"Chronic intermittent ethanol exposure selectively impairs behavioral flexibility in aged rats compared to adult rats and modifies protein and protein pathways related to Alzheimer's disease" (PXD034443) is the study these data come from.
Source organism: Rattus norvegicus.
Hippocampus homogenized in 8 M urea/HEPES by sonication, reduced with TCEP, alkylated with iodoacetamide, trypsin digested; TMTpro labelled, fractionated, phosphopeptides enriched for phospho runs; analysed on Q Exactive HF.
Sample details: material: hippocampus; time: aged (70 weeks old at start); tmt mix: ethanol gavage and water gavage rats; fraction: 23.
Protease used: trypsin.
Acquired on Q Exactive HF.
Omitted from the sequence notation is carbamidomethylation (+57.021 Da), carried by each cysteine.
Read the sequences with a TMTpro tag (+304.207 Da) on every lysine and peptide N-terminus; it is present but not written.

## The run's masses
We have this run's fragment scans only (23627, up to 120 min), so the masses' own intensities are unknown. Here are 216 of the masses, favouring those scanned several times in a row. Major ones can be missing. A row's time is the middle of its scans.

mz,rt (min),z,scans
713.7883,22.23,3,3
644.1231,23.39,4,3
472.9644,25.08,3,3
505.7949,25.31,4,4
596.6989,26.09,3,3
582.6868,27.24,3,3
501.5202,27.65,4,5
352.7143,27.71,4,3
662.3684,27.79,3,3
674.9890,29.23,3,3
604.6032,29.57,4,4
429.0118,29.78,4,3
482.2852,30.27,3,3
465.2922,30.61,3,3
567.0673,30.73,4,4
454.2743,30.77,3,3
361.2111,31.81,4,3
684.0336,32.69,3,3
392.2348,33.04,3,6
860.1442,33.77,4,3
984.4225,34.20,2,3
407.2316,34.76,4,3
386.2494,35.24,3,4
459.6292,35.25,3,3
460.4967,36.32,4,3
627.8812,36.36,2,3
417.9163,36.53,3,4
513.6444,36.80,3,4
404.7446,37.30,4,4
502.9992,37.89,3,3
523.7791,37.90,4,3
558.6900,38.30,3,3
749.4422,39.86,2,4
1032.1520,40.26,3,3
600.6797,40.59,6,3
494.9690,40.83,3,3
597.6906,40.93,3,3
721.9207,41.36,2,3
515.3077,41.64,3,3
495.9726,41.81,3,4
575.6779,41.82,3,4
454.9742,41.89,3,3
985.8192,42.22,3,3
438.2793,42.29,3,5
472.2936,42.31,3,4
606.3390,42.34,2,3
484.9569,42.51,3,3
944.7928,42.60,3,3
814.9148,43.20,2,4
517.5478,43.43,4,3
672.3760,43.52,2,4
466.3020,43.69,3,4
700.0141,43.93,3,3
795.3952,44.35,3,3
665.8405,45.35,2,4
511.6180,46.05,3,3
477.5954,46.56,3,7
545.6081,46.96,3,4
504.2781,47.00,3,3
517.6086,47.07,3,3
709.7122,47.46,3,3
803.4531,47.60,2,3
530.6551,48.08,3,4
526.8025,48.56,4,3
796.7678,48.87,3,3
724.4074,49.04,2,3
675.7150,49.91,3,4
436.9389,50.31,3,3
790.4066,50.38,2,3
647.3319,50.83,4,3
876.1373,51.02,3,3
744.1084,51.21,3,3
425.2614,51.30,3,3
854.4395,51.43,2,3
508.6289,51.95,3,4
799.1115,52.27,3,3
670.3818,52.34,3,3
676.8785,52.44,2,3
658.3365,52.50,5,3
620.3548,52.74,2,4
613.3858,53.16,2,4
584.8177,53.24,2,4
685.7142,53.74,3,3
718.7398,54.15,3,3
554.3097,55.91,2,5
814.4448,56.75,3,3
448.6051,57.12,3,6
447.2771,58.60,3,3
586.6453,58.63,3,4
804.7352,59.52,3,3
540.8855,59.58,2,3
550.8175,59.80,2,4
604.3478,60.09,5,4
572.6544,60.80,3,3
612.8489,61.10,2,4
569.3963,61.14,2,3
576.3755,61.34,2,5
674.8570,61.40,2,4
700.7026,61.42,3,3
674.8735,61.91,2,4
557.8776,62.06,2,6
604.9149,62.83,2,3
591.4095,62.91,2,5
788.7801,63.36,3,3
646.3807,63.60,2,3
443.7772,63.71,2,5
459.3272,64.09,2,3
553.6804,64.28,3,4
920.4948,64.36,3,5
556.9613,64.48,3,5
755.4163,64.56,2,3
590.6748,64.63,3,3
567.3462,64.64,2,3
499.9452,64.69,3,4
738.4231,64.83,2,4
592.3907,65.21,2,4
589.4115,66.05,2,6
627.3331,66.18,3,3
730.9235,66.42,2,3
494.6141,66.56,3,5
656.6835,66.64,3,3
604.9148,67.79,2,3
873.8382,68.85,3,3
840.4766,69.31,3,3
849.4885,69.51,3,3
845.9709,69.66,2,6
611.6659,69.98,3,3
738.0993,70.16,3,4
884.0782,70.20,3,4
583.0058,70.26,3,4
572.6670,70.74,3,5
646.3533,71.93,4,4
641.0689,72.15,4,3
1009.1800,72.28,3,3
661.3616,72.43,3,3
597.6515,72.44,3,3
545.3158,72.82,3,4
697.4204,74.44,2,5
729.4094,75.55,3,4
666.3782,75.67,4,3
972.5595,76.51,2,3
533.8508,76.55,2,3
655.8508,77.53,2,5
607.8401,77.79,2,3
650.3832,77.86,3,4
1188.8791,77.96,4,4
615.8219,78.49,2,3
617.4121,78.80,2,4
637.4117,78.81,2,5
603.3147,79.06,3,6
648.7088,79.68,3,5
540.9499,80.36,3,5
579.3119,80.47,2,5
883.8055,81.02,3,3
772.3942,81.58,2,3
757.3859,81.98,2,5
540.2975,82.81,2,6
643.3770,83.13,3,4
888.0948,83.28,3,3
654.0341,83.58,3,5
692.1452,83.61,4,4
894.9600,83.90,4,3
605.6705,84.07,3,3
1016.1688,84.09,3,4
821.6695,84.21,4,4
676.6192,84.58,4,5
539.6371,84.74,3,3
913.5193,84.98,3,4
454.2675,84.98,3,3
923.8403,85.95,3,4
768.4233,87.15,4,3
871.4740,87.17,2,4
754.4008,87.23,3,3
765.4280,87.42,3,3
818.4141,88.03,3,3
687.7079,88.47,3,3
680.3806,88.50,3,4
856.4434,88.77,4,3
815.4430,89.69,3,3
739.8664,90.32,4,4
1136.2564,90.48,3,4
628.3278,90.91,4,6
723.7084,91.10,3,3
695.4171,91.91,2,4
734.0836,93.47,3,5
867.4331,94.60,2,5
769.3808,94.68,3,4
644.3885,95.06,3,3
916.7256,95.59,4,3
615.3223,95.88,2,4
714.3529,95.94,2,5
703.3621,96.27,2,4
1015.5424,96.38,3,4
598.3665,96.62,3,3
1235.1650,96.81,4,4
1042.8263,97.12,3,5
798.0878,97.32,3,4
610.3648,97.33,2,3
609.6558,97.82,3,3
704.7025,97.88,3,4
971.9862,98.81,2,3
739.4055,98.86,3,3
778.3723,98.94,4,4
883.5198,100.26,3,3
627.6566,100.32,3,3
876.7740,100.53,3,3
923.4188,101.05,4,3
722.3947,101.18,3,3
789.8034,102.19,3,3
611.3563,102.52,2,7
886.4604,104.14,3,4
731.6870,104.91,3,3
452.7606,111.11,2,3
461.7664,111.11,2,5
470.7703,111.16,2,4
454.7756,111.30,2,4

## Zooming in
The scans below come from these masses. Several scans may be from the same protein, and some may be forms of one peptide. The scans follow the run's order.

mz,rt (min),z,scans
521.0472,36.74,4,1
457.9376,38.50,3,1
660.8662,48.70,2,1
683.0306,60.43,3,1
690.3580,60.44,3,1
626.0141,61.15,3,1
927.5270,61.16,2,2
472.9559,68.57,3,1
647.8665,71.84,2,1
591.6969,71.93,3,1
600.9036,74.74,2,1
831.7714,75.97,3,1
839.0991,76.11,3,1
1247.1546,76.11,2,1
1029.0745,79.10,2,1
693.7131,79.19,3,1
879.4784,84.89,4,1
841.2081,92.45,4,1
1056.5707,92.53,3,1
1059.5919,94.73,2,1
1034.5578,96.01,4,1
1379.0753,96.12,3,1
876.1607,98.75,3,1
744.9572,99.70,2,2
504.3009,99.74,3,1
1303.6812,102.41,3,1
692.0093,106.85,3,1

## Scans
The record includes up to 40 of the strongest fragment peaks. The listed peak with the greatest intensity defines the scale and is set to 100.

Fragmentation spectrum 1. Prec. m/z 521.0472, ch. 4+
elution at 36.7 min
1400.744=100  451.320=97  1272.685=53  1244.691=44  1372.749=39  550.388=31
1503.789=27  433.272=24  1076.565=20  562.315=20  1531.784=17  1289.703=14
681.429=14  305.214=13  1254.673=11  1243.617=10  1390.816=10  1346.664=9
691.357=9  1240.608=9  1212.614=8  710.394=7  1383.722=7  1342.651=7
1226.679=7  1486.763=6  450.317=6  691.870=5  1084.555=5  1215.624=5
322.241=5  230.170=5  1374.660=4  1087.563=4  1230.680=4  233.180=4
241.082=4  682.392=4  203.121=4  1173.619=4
Ions assigned: 451.320 = y1, 550.388 = y2, 681.429 = y3, 1390.816 = y9, 433.272 = b1, 562.315 = b2, 691.357 = b3, 1076.565 = b6, 1173.619 = b7, 1272.685 = b8, 1400.744 = b9, 1531.784 = b10, 1254.673 = b8-H2O, 1383.722 = b9-NH3, 691.870 = b9-H2O++, 1244.691 = a8, 1372.749 = a9, 1503.789 = a10, 305.214 = whole tag
Best hit: QEETQRPVQMVK [99%]

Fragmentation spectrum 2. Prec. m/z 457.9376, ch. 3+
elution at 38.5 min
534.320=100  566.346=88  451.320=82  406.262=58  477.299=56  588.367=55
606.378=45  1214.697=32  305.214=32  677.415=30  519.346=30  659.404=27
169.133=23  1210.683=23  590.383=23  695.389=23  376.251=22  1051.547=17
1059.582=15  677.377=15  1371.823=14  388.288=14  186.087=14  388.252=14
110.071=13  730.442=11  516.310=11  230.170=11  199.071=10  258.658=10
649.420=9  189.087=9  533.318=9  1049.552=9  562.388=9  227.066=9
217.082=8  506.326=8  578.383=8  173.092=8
Ions assigned: 451.320 = y1, 566.346 = y2, 695.389 = y3, 376.251 = b1, 477.299 = b2, 590.383 = b3, 677.415 = b4, 677.377 = y3-H2O, 659.404 = b4-H2O, 562.388 = a3, 649.420 = a4, 305.214 = whole tag
Best hit: ATLSEDK [99%]

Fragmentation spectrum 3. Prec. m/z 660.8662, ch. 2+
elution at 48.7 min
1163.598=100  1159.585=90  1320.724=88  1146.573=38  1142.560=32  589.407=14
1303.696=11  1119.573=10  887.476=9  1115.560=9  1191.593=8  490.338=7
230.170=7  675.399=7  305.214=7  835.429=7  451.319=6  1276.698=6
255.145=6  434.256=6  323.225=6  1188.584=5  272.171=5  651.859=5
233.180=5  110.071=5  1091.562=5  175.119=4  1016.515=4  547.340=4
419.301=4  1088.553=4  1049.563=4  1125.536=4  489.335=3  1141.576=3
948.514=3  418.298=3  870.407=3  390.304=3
Ions assigned: 175.119 = y1, 272.171 = y2, 887.476 = y7, 434.256 = b1, 547.340 = b2, 675.399 = b3, 835.429 = b4, 948.514 = b5, 1049.563 = b6, 255.145 = y2-NH3, 651.859 = precursor-H2O++, 1320.724 = precursor, 305.214 = whole tag
Best hit: ELQCLTPR [90%]

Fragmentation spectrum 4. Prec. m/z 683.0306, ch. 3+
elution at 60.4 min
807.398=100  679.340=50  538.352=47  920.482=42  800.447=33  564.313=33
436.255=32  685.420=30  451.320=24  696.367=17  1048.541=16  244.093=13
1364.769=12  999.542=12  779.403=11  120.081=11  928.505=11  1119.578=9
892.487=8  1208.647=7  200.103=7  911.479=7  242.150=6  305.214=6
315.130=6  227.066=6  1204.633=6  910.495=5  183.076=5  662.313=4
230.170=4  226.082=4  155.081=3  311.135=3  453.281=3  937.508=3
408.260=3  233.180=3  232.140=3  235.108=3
Ions assigned: 451.320 = y1, 538.352 = y2, 685.420 = y3, 800.447 = y4, 928.505 = y5, 999.542 = y6, 436.255 = b1, 564.313 = b2, 679.340 = b3, 807.398 = b4, 920.482 = b5, 1048.541 = b6, 1119.578 = b7, 910.495 = y5-H2O, 911.479 = y5-NH3, 662.313 = b3-NH3, 408.260 = a1, 779.403 = a4, 892.487 = a5, 200.103 = QA internal, 235.108 = FS internal, 242.150 = QL internal, 244.093 = QD internal, 315.130 = AQD internal, 120.081 = F immonium, 305.214 = whole tag
Best hit: MQDQLQAQDFSK [99%]

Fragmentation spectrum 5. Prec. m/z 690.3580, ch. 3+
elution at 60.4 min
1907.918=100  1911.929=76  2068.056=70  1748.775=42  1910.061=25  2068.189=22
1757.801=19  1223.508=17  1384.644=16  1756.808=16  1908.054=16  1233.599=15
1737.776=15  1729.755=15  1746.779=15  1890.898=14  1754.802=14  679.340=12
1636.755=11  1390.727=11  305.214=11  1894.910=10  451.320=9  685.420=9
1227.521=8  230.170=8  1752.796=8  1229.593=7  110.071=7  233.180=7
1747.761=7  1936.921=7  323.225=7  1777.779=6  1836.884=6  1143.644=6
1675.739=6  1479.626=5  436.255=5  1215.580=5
Ions assigned: 451.320 = y1, 685.420 = y3, 1390.727 = y9, 436.255 = b1, 679.340 = b3, 1384.644 = b9, 305.214 = whole tag
Best hit: MQDQLQAQDFSK with a sodium ion in place of a proton (+21.982 Da) (unlocalised) [35%]; or other [65%]

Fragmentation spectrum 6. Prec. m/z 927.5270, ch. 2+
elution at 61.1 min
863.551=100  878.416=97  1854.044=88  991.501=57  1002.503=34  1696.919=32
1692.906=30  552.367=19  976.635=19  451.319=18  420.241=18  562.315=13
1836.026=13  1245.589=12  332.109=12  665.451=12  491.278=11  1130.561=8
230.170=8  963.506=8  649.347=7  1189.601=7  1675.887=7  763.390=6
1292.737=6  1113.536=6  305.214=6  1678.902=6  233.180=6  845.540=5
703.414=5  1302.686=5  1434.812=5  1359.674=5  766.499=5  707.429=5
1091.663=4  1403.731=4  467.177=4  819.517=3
Ions assigned: 451.319 = y1, 552.367 = y2, 665.451 = y3, 766.499 = y4, 863.551 = y5, 976.635 = y6, 1091.663 = y7, 1292.737 = y9, 1434.812 = y11, 420.241 = b1, 491.278 = b2, 562.315 = b3, 649.347 = b4, 763.390 = b5, 878.416 = b6, 991.501 = b7, 1189.601 = b9, 1302.686 = b10, 1403.731 = b11, 845.540 = y5-H2O, 963.506 = a7, 1854.044 = precursor, 305.214 = whole tag
Best hit: DAASNDIPTLTK [99%]

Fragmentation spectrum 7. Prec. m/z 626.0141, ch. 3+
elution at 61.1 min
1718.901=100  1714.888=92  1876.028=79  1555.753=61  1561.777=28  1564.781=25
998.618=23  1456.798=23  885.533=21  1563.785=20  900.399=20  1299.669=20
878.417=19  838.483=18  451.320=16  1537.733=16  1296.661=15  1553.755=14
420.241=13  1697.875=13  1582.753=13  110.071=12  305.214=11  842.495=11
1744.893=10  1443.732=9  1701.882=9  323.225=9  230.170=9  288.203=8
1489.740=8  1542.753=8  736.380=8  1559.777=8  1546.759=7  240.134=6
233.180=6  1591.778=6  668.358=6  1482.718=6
Ions assigned: -
Best hit: unidentified

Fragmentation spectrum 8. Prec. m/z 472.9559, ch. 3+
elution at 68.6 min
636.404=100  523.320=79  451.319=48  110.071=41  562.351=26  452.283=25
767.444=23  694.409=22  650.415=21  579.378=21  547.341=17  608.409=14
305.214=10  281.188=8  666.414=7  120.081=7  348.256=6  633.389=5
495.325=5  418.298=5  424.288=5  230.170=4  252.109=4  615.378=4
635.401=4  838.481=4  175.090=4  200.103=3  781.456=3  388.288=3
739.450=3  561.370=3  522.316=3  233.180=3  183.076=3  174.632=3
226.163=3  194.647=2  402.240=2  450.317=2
Ions assigned: 451.319 = y1, 226.163 = y1++, 579.378 = y2, 650.415 = y3, 781.456 = y4, 452.283 = b1, 523.320 = b2, 636.404 = b3, 767.444 = b4, 838.481 = b5, 561.370 = y2-H2O, 562.351 = y2-NH3, 633.389 = y3-NH3, 424.288 = a1, 495.325 = a2, 608.409 = a3, 739.450 = a4, 200.103 = AQ internal, 120.081 = F immonium, 305.214 = whole tag
Best hit: FALMAQK [99%]

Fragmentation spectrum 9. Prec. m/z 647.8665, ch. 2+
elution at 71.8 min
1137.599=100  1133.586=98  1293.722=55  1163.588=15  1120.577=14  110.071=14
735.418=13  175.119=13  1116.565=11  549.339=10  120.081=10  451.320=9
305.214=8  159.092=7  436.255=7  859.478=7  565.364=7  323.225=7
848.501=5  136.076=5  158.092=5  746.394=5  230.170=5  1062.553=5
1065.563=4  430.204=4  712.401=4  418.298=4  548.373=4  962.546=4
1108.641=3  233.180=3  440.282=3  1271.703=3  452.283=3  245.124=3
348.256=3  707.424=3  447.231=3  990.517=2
Ions assigned: 175.119 = y1, 447.231 = y4, 746.394 = y6, 859.478 = y7, 436.255 = b1, 549.339 = b2, 735.418 = b3, 848.501 = b4, 962.546 = b5, 158.092 = y1-NH3, 245.124 = y2-NH3, 430.204 = y4-NH3, 707.424 = a3, 159.092 = W immonium, 305.214 = whole tag
Best hit: MLWLNASR [99%]

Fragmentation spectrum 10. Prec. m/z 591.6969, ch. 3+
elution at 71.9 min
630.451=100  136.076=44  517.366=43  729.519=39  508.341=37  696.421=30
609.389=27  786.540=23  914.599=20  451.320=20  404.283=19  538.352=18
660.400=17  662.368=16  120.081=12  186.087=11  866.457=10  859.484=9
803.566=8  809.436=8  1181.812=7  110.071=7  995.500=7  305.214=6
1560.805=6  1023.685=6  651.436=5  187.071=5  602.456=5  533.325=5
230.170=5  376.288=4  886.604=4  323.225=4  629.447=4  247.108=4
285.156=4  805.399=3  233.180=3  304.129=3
Ions assigned: 451.320 = y1, 508.341 = y2, 609.389 = y3, 696.421 = y4, 859.484 = y5, 404.283 = b1, 517.366 = b2, 630.451 = b3, 729.519 = b4, 786.540 = b5, 914.599 = b6, 376.288 = a1, 602.456 = a3, 886.604 = a6, 186.087 = GQ internal, 285.156 = VGQ internal, 136.076 = Y immonium, 305.214 = whole tag
Best hit: VLLVGQYSTGK [99%]

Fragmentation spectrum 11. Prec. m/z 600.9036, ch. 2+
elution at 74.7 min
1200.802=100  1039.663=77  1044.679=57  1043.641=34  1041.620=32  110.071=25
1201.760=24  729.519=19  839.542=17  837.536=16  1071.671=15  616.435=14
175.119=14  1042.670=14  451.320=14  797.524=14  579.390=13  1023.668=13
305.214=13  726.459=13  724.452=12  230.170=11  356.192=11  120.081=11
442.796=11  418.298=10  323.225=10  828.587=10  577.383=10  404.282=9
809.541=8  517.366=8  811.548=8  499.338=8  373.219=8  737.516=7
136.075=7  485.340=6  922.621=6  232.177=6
Ions assigned: 175.119 = y1, 373.219 = y3, 797.524 = y7, 404.282 = b1, 517.366 = b2, 616.435 = b3, 729.519 = b4, 828.587 = b5, 356.192 = y3-NH3, 1200.802 = precursor, 305.214 = whole tag
Best hit: VLVLVPTR [90%]

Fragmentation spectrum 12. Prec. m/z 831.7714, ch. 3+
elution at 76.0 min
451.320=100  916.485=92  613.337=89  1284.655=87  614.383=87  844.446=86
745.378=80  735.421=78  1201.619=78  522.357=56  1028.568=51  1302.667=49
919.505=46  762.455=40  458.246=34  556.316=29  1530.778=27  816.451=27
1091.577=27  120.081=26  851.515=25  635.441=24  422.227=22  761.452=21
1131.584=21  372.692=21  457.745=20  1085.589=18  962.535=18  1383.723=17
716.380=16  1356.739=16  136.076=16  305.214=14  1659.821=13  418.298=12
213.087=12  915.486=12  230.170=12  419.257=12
Ions assigned: 451.320 = y1, 522.357 = y2, 635.441 = y3, 851.515 = y5, 418.298 = b1, 735.421 = b4, 919.505 = b6, 1131.584 = b8, 120.081 = F immonium, 136.076 = Y immonium, 305.214 = whole tag
Best hit: LSTEPSPDFSNYSEIAK [99%]

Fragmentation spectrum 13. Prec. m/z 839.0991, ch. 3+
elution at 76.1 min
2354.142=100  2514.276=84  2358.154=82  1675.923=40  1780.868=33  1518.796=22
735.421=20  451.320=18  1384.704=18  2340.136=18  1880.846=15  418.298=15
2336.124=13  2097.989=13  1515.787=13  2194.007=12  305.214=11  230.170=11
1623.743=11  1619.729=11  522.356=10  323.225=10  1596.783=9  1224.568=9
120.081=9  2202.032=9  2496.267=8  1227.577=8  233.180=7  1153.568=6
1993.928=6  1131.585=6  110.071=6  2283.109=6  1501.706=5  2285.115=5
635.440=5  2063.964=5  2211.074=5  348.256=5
Against scan 12, the neutral mass is about 21.98 Da heavier. The peaks in common include scan 12's b1, b4, y1, y2 and y3. Shifted by that mass: scan 12's b8 to 1153.568.
Ions assigned: 451.320 = y1, 522.356 = y2, 635.440 = y3, 1596.783 = y11, 1780.868 = y13, 2097.989 = y16, 418.298 = b1, 735.421 = b4, 1153.568 = b8, 1501.706 = b11, 1880.846 = b14, 1993.928 = b15, 120.081 = F immonium, 305.214 = whole tag
Best hit: LSTEPSPDFSNYSEIAK and a sodium ion in place of a proton (+21.982 Da), position not fixed by the fragments [90%]

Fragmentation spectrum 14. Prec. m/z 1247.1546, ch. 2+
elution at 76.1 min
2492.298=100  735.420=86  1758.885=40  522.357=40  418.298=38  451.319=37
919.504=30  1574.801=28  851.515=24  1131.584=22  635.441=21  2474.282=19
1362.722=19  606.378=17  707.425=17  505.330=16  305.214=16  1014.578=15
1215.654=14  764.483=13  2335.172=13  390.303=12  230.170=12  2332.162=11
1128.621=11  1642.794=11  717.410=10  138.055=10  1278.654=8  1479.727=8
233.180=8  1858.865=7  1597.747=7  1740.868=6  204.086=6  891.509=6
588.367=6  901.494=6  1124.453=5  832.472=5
The same neutral mass as scan 12, at another charge and at about the same time. Shared peaks include scan 12's b1, b4, b6, b8, y1, y2, y3 and y5.
Ions assigned: 451.319 = y1, 522.357 = y2, 635.441 = y3, 764.483 = y4, 851.515 = y5, 1014.578 = y6, 1128.621 = y7, 1215.654 = y8, 1362.722 = y9, 1574.801 = y11, 1758.885 = y13, 418.298 = b1, 505.330 = b2, 606.378 = b3, 735.420 = b4, 832.472 = b5, 919.504 = b6, 1131.584 = b8, 1278.654 = b9, 1479.727 = b11, 1642.794 = b12, 1858.865 = b14, 1740.868 = y13-H2O, 588.367 = b3-H2O, 717.410 = b4-H2O, 901.494 = b6-H2O, 390.303 = a1, 707.425 = a4, 891.509 = a6, 305.214 = whole tag
Best hit: LSTEPSPDFSNYSEIAK [99%]

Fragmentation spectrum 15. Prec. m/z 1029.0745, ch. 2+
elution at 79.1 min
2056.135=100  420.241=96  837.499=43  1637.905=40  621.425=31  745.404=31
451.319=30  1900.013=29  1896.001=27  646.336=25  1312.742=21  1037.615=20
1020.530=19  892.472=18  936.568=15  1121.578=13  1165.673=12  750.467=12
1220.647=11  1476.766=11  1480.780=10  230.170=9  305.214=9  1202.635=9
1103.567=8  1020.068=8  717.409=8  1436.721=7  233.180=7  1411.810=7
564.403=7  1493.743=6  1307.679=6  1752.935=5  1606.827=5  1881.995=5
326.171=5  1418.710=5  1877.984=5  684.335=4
Ions assigned: 451.319 = y1, 564.403 = y2, 621.425 = y3, 750.467 = y4, 837.499 = y5, 936.568 = y6, 1037.615 = y7, 1165.673 = y8, 1312.742 = y9, 1411.810 = y10, 1637.905 = y12, 420.241 = b1, 646.336 = b3, 745.404 = b4, 892.472 = b5, 1020.530 = b6, 1121.578 = b7, 1220.647 = b8, 1307.679 = b9, 1436.721 = b10, 1493.743 = b11, 1606.827 = b12, 1103.567 = b7-H2O, 1202.635 = b8-H2O, 1418.710 = b10-H2O, 717.409 = a4, 1020.068 = precursor-H2O++, 326.171 = PEV internal, 305.214 = whole tag
Best hit: DPEVFQTVSEGLK [99%]

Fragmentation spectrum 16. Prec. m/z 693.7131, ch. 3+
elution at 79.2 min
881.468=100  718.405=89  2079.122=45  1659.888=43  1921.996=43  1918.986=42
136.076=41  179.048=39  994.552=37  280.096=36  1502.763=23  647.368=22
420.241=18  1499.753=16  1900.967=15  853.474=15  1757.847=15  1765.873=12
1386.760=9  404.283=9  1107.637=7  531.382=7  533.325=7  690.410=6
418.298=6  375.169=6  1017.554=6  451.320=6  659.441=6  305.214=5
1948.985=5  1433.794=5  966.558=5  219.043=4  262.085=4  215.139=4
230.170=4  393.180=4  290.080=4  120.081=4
Ions assigned: -
Best hit: unknown

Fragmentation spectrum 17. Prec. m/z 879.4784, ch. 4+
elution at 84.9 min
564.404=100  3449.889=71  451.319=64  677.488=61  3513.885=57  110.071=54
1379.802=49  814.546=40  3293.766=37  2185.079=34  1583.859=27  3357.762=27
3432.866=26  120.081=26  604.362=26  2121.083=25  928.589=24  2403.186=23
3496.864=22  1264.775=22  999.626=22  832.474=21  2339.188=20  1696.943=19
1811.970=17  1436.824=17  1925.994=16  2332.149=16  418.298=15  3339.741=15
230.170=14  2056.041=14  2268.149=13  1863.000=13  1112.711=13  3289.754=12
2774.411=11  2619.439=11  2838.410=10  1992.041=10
Ions assigned: 451.319 = y1, 564.404 = y2, 677.488 = y3, 814.546 = y4, 928.589 = y5, 999.626 = y6, 1112.711 = y7, 418.298 = b1, 604.362 = b3, 832.474 = b5, 1264.775 = b6, 1379.802 = b7, 1436.824 = b8, 1583.859 = b9, 1696.943 = b10, 1811.970 = b11, 2056.041 = b13, 2185.079 = b14, 2332.149 = b15, 2403.186 = b16, 2838.410 = b20, 2619.439 = y18-CH4SO, 1863.000 = b12-CH4SO, 1992.041 = b13-CH4SO, 2121.083 = b14-CH4SO, 2268.149 = b15-CH4SO, 2339.188 = b16-CH4SO, 2774.411 = b20-CH4SO, 110.071 = H immonium, 120.081 = F immonium
Best hit: LADIDKDGM(ox)LDDEEFALANHLIK [99%]

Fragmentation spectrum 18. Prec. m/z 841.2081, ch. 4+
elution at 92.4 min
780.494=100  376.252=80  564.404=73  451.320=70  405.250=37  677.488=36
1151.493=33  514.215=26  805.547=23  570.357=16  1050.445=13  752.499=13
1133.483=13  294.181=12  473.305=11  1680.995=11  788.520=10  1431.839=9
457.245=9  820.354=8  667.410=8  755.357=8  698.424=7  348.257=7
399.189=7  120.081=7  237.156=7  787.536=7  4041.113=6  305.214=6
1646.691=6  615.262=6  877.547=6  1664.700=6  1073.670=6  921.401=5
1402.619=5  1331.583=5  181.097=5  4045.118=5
Ions assigned: 451.320 = y1, 564.404 = y2, 677.488 = y3, 805.547 = y4, 1431.839 = y10, 376.252 = b1, 473.305 = b2, 570.357 = b3, 667.410 = b4, 780.494 = b5, 877.547 = b6, 1073.670 = b8, 787.536 = y4-H2O, 788.520 = y4-NH3, 348.257 = a1, 752.499 = a5, 294.181 = PPV internal, 399.189 = PTAE internal, 405.250 = PPPL internal, 457.245 = PPVY internal, 514.215 = PTAED internal, 305.214 = whole tag
Best hit: APPPLPPVYSM(ox)ETETPTAEDIQLLK [99%]

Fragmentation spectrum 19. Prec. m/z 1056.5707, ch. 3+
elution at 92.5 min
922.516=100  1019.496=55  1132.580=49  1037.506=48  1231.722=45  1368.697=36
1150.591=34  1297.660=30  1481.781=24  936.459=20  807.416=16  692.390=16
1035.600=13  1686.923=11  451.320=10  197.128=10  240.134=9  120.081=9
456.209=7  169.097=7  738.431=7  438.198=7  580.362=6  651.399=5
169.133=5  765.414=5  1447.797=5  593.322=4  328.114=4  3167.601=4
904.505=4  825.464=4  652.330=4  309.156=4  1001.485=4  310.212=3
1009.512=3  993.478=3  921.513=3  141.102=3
Ions assigned: 451.320 = y1, 580.362 = y2, 651.399 = y3, 738.431 = y4, 825.464 = y5, 922.516 = y6, 1035.600 = y7, 1231.722 = y9, 1447.797 = y11, 1686.923 = y14, 593.322 = b4, 692.390 = b5, 807.416 = b6, 936.459 = b7, 1037.506 = b8, 1150.591 = b9, 1297.660 = b10, 1368.697 = b11, 1481.781 = b12, 904.505 = y6-H2O, 1019.496 = b8-H2O, 1132.580 = b9-H2O, 1009.512 = a8, 141.102 = PA-CO internal, 169.097 = PA internal, 169.133 = PV-CO internal, 197.128 = PV internal, 240.134 = PAA internal, 310.212 = PVI internal, 456.209 = PAASE internal, 120.081 = F immonium
Best hit: GSGSVDETLFALPAASEPVIPSSAEK [99%]

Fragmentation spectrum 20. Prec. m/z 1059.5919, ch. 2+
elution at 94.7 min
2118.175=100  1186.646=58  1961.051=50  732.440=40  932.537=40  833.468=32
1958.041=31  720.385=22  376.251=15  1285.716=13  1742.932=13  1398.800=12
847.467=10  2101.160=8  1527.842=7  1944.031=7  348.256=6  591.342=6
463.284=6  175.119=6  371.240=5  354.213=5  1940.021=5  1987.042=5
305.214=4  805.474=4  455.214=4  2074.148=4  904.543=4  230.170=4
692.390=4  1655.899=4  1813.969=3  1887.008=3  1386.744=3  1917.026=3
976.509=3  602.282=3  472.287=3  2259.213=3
Ions assigned: 175.119 = y1, 371.240 = y3, 472.287 = y4, 732.440 = y6, 847.467 = y7, 976.509 = y8, 1186.646 = y10, 1285.716 = y11, 1398.800 = y12, 1527.842 = y13, 1655.899 = y14, 1742.932 = y15, 376.251 = b1, 463.284 = b2, 591.342 = b3, 720.385 = b4, 833.468 = b5, 932.537 = b6, 1386.744 = b10, 354.213 = y3-NH3, 348.256 = a1, 692.390 = a4, 805.474 = a5, 904.543 = a6, 2118.175 = precursor, 455.214 = PIED internal, 602.282 = PIEDF internal, 305.214 = whole tag
Best hit: ASQELVPIEDFITPVR [99%]

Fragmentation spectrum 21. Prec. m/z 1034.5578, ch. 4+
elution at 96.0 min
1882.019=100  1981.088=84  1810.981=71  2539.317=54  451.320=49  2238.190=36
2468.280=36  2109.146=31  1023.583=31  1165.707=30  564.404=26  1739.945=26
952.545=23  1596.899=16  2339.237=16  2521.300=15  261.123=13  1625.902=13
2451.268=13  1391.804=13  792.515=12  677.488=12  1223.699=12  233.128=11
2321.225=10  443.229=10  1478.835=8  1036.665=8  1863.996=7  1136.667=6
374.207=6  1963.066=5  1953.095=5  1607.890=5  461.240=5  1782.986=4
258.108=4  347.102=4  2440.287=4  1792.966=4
Ions assigned: 451.320 = y1, 564.404 = y2, 677.488 = y3, 792.515 = y4, 952.545 = y5, 1023.583 = y6, 1136.667 = y7, 1223.699 = y8, 1596.899 = y11, 1036.665 = b4, 1165.707 = b5, 1391.804 = b7, 1478.835 = b8, 1625.902 = b9, 1739.945 = b10, 1810.981 = b11, 1882.019 = b12, 1981.088 = b13, 2109.146 = b14, 2238.190 = b15, 2339.237 = b16, 2468.280 = b17, 2539.317 = b18, 1607.890 = b9-H2O, 1792.966 = b11-H2O, 1863.996 = b12-H2O, 1963.066 = b13-H2O, 2321.225 = b16-H2O, 2451.268 = b17-NH3, 2521.300 = b18-H2O, 1782.986 = a11, 1953.095 = a13, 2440.287 = a17, 233.128 = PY-CO internal, 258.108 = QE internal, 261.123 = PY internal, 347.102 = ACD internal, 374.207 = PYI internal, 461.240 = PYIS internal
Best hit: EGIKEPESFNAAVQETEAPYISIACDLIK [99%]

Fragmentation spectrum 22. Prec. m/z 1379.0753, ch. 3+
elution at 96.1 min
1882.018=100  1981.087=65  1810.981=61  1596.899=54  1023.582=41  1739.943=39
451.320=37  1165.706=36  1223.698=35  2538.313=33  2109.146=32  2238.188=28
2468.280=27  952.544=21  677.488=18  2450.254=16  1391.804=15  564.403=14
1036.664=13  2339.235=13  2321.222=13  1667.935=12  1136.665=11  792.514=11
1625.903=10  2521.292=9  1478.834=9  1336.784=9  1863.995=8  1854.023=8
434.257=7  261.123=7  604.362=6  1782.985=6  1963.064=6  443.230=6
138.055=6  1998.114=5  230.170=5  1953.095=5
The same neutral mass as scan 21, at another charge and at about the same time. Recurring here: scan 21's y2, y3, y4, y5, y6, y7, y8 and y11.
Ions assigned: 451.320 = y1, 564.403 = y2, 677.488 = y3, 792.514 = y4, 952.544 = y5, 1023.582 = y6, 1136.665 = y7, 1223.698 = y8, 1336.784 = y9, 1596.899 = y11, 1667.935 = y12, 434.257 = b1, 604.362 = b3, 1036.664 = b4, 1165.706 = b5, 1391.804 = b7, 1478.834 = b8, 1625.903 = b9, 1739.943 = b10, 1810.981 = b11, 1882.018 = b12, 1981.087 = b13, 2109.146 = b14, 2238.188 = b15, 2339.235 = b16, 2468.280 = b17, 1863.995 = b12-H2O, 1963.064 = b13-H2O, 2321.222 = b16-H2O, 2450.254 = b17-H2O, 2521.292 = b18-H2O, 1782.985 = a11, 1854.023 = a12, 1953.095 = a13, 261.123 = PY internal
Best hit: EGIKEPESFNAAVQETEAPYISIACDLIK [99%]

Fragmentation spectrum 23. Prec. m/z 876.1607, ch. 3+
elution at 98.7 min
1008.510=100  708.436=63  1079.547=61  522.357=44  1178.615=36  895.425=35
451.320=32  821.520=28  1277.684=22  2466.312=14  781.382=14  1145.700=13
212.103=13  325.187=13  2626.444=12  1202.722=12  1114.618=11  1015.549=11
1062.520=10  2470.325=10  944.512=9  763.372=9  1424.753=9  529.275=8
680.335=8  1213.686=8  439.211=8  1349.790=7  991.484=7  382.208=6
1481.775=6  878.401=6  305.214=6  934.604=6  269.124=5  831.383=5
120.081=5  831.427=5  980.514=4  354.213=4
Ions assigned: 451.320 = y1, 522.357 = y2, 708.436 = y3, 821.520 = y4, 934.604 = y5, 1145.700 = y7, 1202.722 = y8, 1349.790 = y9, 680.335 = b3, 781.382 = b4, 895.425 = b5, 1008.510 = b6, 1079.547 = b7, 1178.615 = b8, 1277.684 = b9, 1424.753 = b10, 1481.775 = b11, 763.372 = b4-H2O, 831.427 = b5-CH4SO, 878.401 = b5-NH3, 944.512 = b6-CH4SO, 991.484 = b6-NH3, 1015.549 = b7-CH4SO, 1062.520 = b7-NH3, 1114.618 = b8-CH4SO, 1213.686 = b9-CH4SO, 980.514 = a6, 212.103 = PN internal, 269.124 = GPN internal, 325.187 = PNL internal, 382.208 = GPNL internal, 120.081 = F immonium, 305.214 = whole tag
Best hit: M(ox)NNTNLAVVFGPNLLWAK [99%]

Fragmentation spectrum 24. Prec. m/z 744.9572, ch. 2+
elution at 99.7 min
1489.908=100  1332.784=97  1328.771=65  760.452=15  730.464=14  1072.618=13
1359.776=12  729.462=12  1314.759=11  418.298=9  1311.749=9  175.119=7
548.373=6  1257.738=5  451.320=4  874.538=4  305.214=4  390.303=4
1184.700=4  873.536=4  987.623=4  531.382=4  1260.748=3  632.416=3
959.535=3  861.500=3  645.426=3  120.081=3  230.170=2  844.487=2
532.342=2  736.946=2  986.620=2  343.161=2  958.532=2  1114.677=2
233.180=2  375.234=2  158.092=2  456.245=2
Ions assigned: 175.119 = y1, 375.234 = y3, 729.462 = y6, 844.487 = y7, 958.532 = y8, 418.298 = b1, 531.382 = b2, 645.426 = b3, 760.452 = b4, 873.536 = b5, 986.620 = b6, 1114.677 = b7, 158.092 = y1-NH3, 390.303 = a1, 305.214 = whole tag
Best hit: IINDLLQSLR [99%]

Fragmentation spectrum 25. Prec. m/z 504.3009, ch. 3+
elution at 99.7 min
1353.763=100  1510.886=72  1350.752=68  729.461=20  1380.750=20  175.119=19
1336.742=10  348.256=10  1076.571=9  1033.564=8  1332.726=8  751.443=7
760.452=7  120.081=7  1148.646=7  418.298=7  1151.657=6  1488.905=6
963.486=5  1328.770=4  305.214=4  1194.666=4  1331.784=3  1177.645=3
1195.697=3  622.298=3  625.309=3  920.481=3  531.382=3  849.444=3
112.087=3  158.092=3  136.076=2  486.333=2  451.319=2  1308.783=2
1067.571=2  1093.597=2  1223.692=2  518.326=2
Against scan 24, this peptide measures about 21.98 Da heavier. Recurring here: that scan's b1, b2, y1 and y6.
Ions assigned: 175.119 = y1, 729.461 = y6, 1093.597 = y9, 418.298 = b1, 531.382 = b2, 1223.692 = b8, 158.092 = y1-NH3, 849.444 = y7-NH3, 963.486 = y8-NH3, 1076.571 = y9-NH3, 1195.697 = a8, 1510.886 = precursor, 112.087 = R-NH3 immonium, 305.214 = whole tag
Best hit: IINDLLQSLR, carrying a sodium ion in place of a proton (+21.982 Da) at an undetermined site [90%]

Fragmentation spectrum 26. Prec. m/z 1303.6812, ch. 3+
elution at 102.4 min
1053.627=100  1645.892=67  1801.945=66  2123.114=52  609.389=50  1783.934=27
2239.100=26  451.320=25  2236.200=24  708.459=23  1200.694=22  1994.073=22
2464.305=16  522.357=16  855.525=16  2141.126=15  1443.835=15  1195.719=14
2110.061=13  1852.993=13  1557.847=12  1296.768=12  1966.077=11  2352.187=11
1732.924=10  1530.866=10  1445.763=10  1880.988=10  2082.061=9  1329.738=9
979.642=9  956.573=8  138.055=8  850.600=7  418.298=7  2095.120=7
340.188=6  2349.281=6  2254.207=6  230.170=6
Ions assigned: 451.320 = y1, 522.357 = y2, 609.389 = y3, 708.459 = y4, 855.525 = y5, 956.573 = y6, 1053.627 = y7, 1200.694 = y8, 1329.738 = y9, 1557.847 = y11, 418.298 = b1, 850.600 = b2, 979.642 = b3, 1195.719 = b5, 1296.768 = b6, 1443.835 = b7, 1530.866 = b8, 1645.892 = b9, 1732.924 = b10, 2110.061 = b13, 2239.100 = b14, 2352.187 = b15, 1801.945 = b11-H3PO4, 2141.126 = b14-H3PO4, 2254.207 = b15-H3PO4, 2082.061 = a13, 340.188 = PIE internal
Best hit: IKESETFSDSS(ph)PIEIIDEFPTFVSAK [98%]

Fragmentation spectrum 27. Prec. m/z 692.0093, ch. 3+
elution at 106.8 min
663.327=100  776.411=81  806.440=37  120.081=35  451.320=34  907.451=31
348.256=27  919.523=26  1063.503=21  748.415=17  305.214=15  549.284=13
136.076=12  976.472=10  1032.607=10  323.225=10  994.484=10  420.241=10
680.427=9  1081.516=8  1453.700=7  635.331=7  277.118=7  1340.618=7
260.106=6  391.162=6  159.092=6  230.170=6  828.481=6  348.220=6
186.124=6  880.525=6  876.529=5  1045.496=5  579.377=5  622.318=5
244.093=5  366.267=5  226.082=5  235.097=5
Ions assigned: 420.241 = b1, 549.284 = b2, 663.327 = b3, 776.411 = b4, 907.451 = b5, 994.484 = b6, 1081.516 = b7, 1340.618 = b9, 1453.700 = b10, 976.472 = b6-H2O, 1063.503 = b7-H2O, 635.331 = a3, 748.415 = a4, 226.082 = EN-H2O internal, 244.093 = EN internal, 260.106 = MQ internal, 277.118 = FE internal, 391.162 = FEN internal, 120.081 = F immonium, 305.214 = whole tag
Best hit: DENIMSSMQLFENVI [99%]
Likely co-fragmented peptide: MADAIILAIAGGQELLAQTQK/4 at m/z 691.65, with 451.320 = y1, 579.377 = y2, 622.318 = b3, 680.427 = y3, 806.440 = b5, 919.523 = b6, 1032.607 = b7

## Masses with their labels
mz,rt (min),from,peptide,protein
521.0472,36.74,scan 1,QEETQRPVQMVK,Ehd3
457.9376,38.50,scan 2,ATLSEDK,Acad9
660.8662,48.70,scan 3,ELQCLTPR,Ssrp1
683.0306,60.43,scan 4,MQDQLQAQDFSK,Ehd3
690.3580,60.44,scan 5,"MQDQLQAQDFSK and a sodium ion in place of a proton (+21.982 Da), position not fixed by the fragments (only a guess)","Ehd3, if the peptide is right"
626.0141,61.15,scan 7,no label,-
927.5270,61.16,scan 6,DAASNDIPTLTK,Rtn4
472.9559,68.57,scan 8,FALMAQK,Acad9
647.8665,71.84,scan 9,MLWLNASR,Ssrp1
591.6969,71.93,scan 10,VLLVGQYSTGK,Ehd3 (or a close relative)
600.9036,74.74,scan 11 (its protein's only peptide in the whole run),VLVLVPTR,Ddx27 (rests on one peptide)
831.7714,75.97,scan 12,LSTEPSPDFSNYSEIAK,Rtn4
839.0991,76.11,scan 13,"LSTEPSPDFSNYSEIAK and a sodium ion in place of a proton (+21.982 Da), position not fixed by the fragments",Rtn4
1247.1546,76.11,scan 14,LSTEPSPDFSNYSEIAK,Rtn4
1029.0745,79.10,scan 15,DPEVFQTVSEGLK,Ehd3
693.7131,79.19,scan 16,no label,-
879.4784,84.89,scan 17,LADIDKDGM(ox)LDDEEFALANHLIK,Ehd3
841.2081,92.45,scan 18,APPPLPPVYSM(ox)ETETPTAEDIQLLK,Ppp2r5d
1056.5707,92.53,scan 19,GSGSVDETLFALPAASEPVIPSSAEK,Rtn4
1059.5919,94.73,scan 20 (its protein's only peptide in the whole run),ASQELVPIEDFITPVR,Mrpl40 (rests on one peptide)
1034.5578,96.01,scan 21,EGIKEPESFNAAVQETEAPYISIACDLIK,Rtn4
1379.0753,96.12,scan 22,EGIKEPESFNAAVQETEAPYISIACDLIK,Rtn4
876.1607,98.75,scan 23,M(ox)NNTNLAVVFGPNLLWAK,Arhgap1
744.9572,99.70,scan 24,IINDLLQSLR,Khsrp
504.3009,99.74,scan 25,IINDLLQSLR + a sodium ion in place of a proton (+21.982 Da) (site open),Khsrp
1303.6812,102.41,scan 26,IKESETFSDSS(ph)PIEIIDEFPTFVSAK,Rtn4
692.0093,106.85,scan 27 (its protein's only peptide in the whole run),DENIMSSMQLFENVI,Kcnip3 (rests on one peptide)

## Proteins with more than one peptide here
- Scans 1, 4, 10, 15 and 17: 5 peptides of EH domain-containing protein 3 (Ehd3, Q8R491). These scans cover residues 14-26, 61-71, 359-370, 399-410 and 487-509 of its 535 residues. 1 of the peptides could also come from a close relative. Scan 5 may belong here too.
- Scans 2 and 8: 2 peptides of Complex I assembly factor ACAD9, mitochondrial (Acad9, B1WC61). These scans cover residues 200-206 and 350-356 of its 625 residues.
- Scans 3 and 9: 2 peptides of FACT complex subunit SSRP1 (Ssrp1, Q04931). These scans cover residues 204-211 and 555-562 of its 709 residues.
- Scans 6, 12, 13, 14, 19, 21, 22 and 26: 5 peptides of Reticulon-4 (Rtn4, Q9JK11). These scans cover residues 168-193, 652-680, 684-700, 787-798 and 827-852 of its 1163 residues.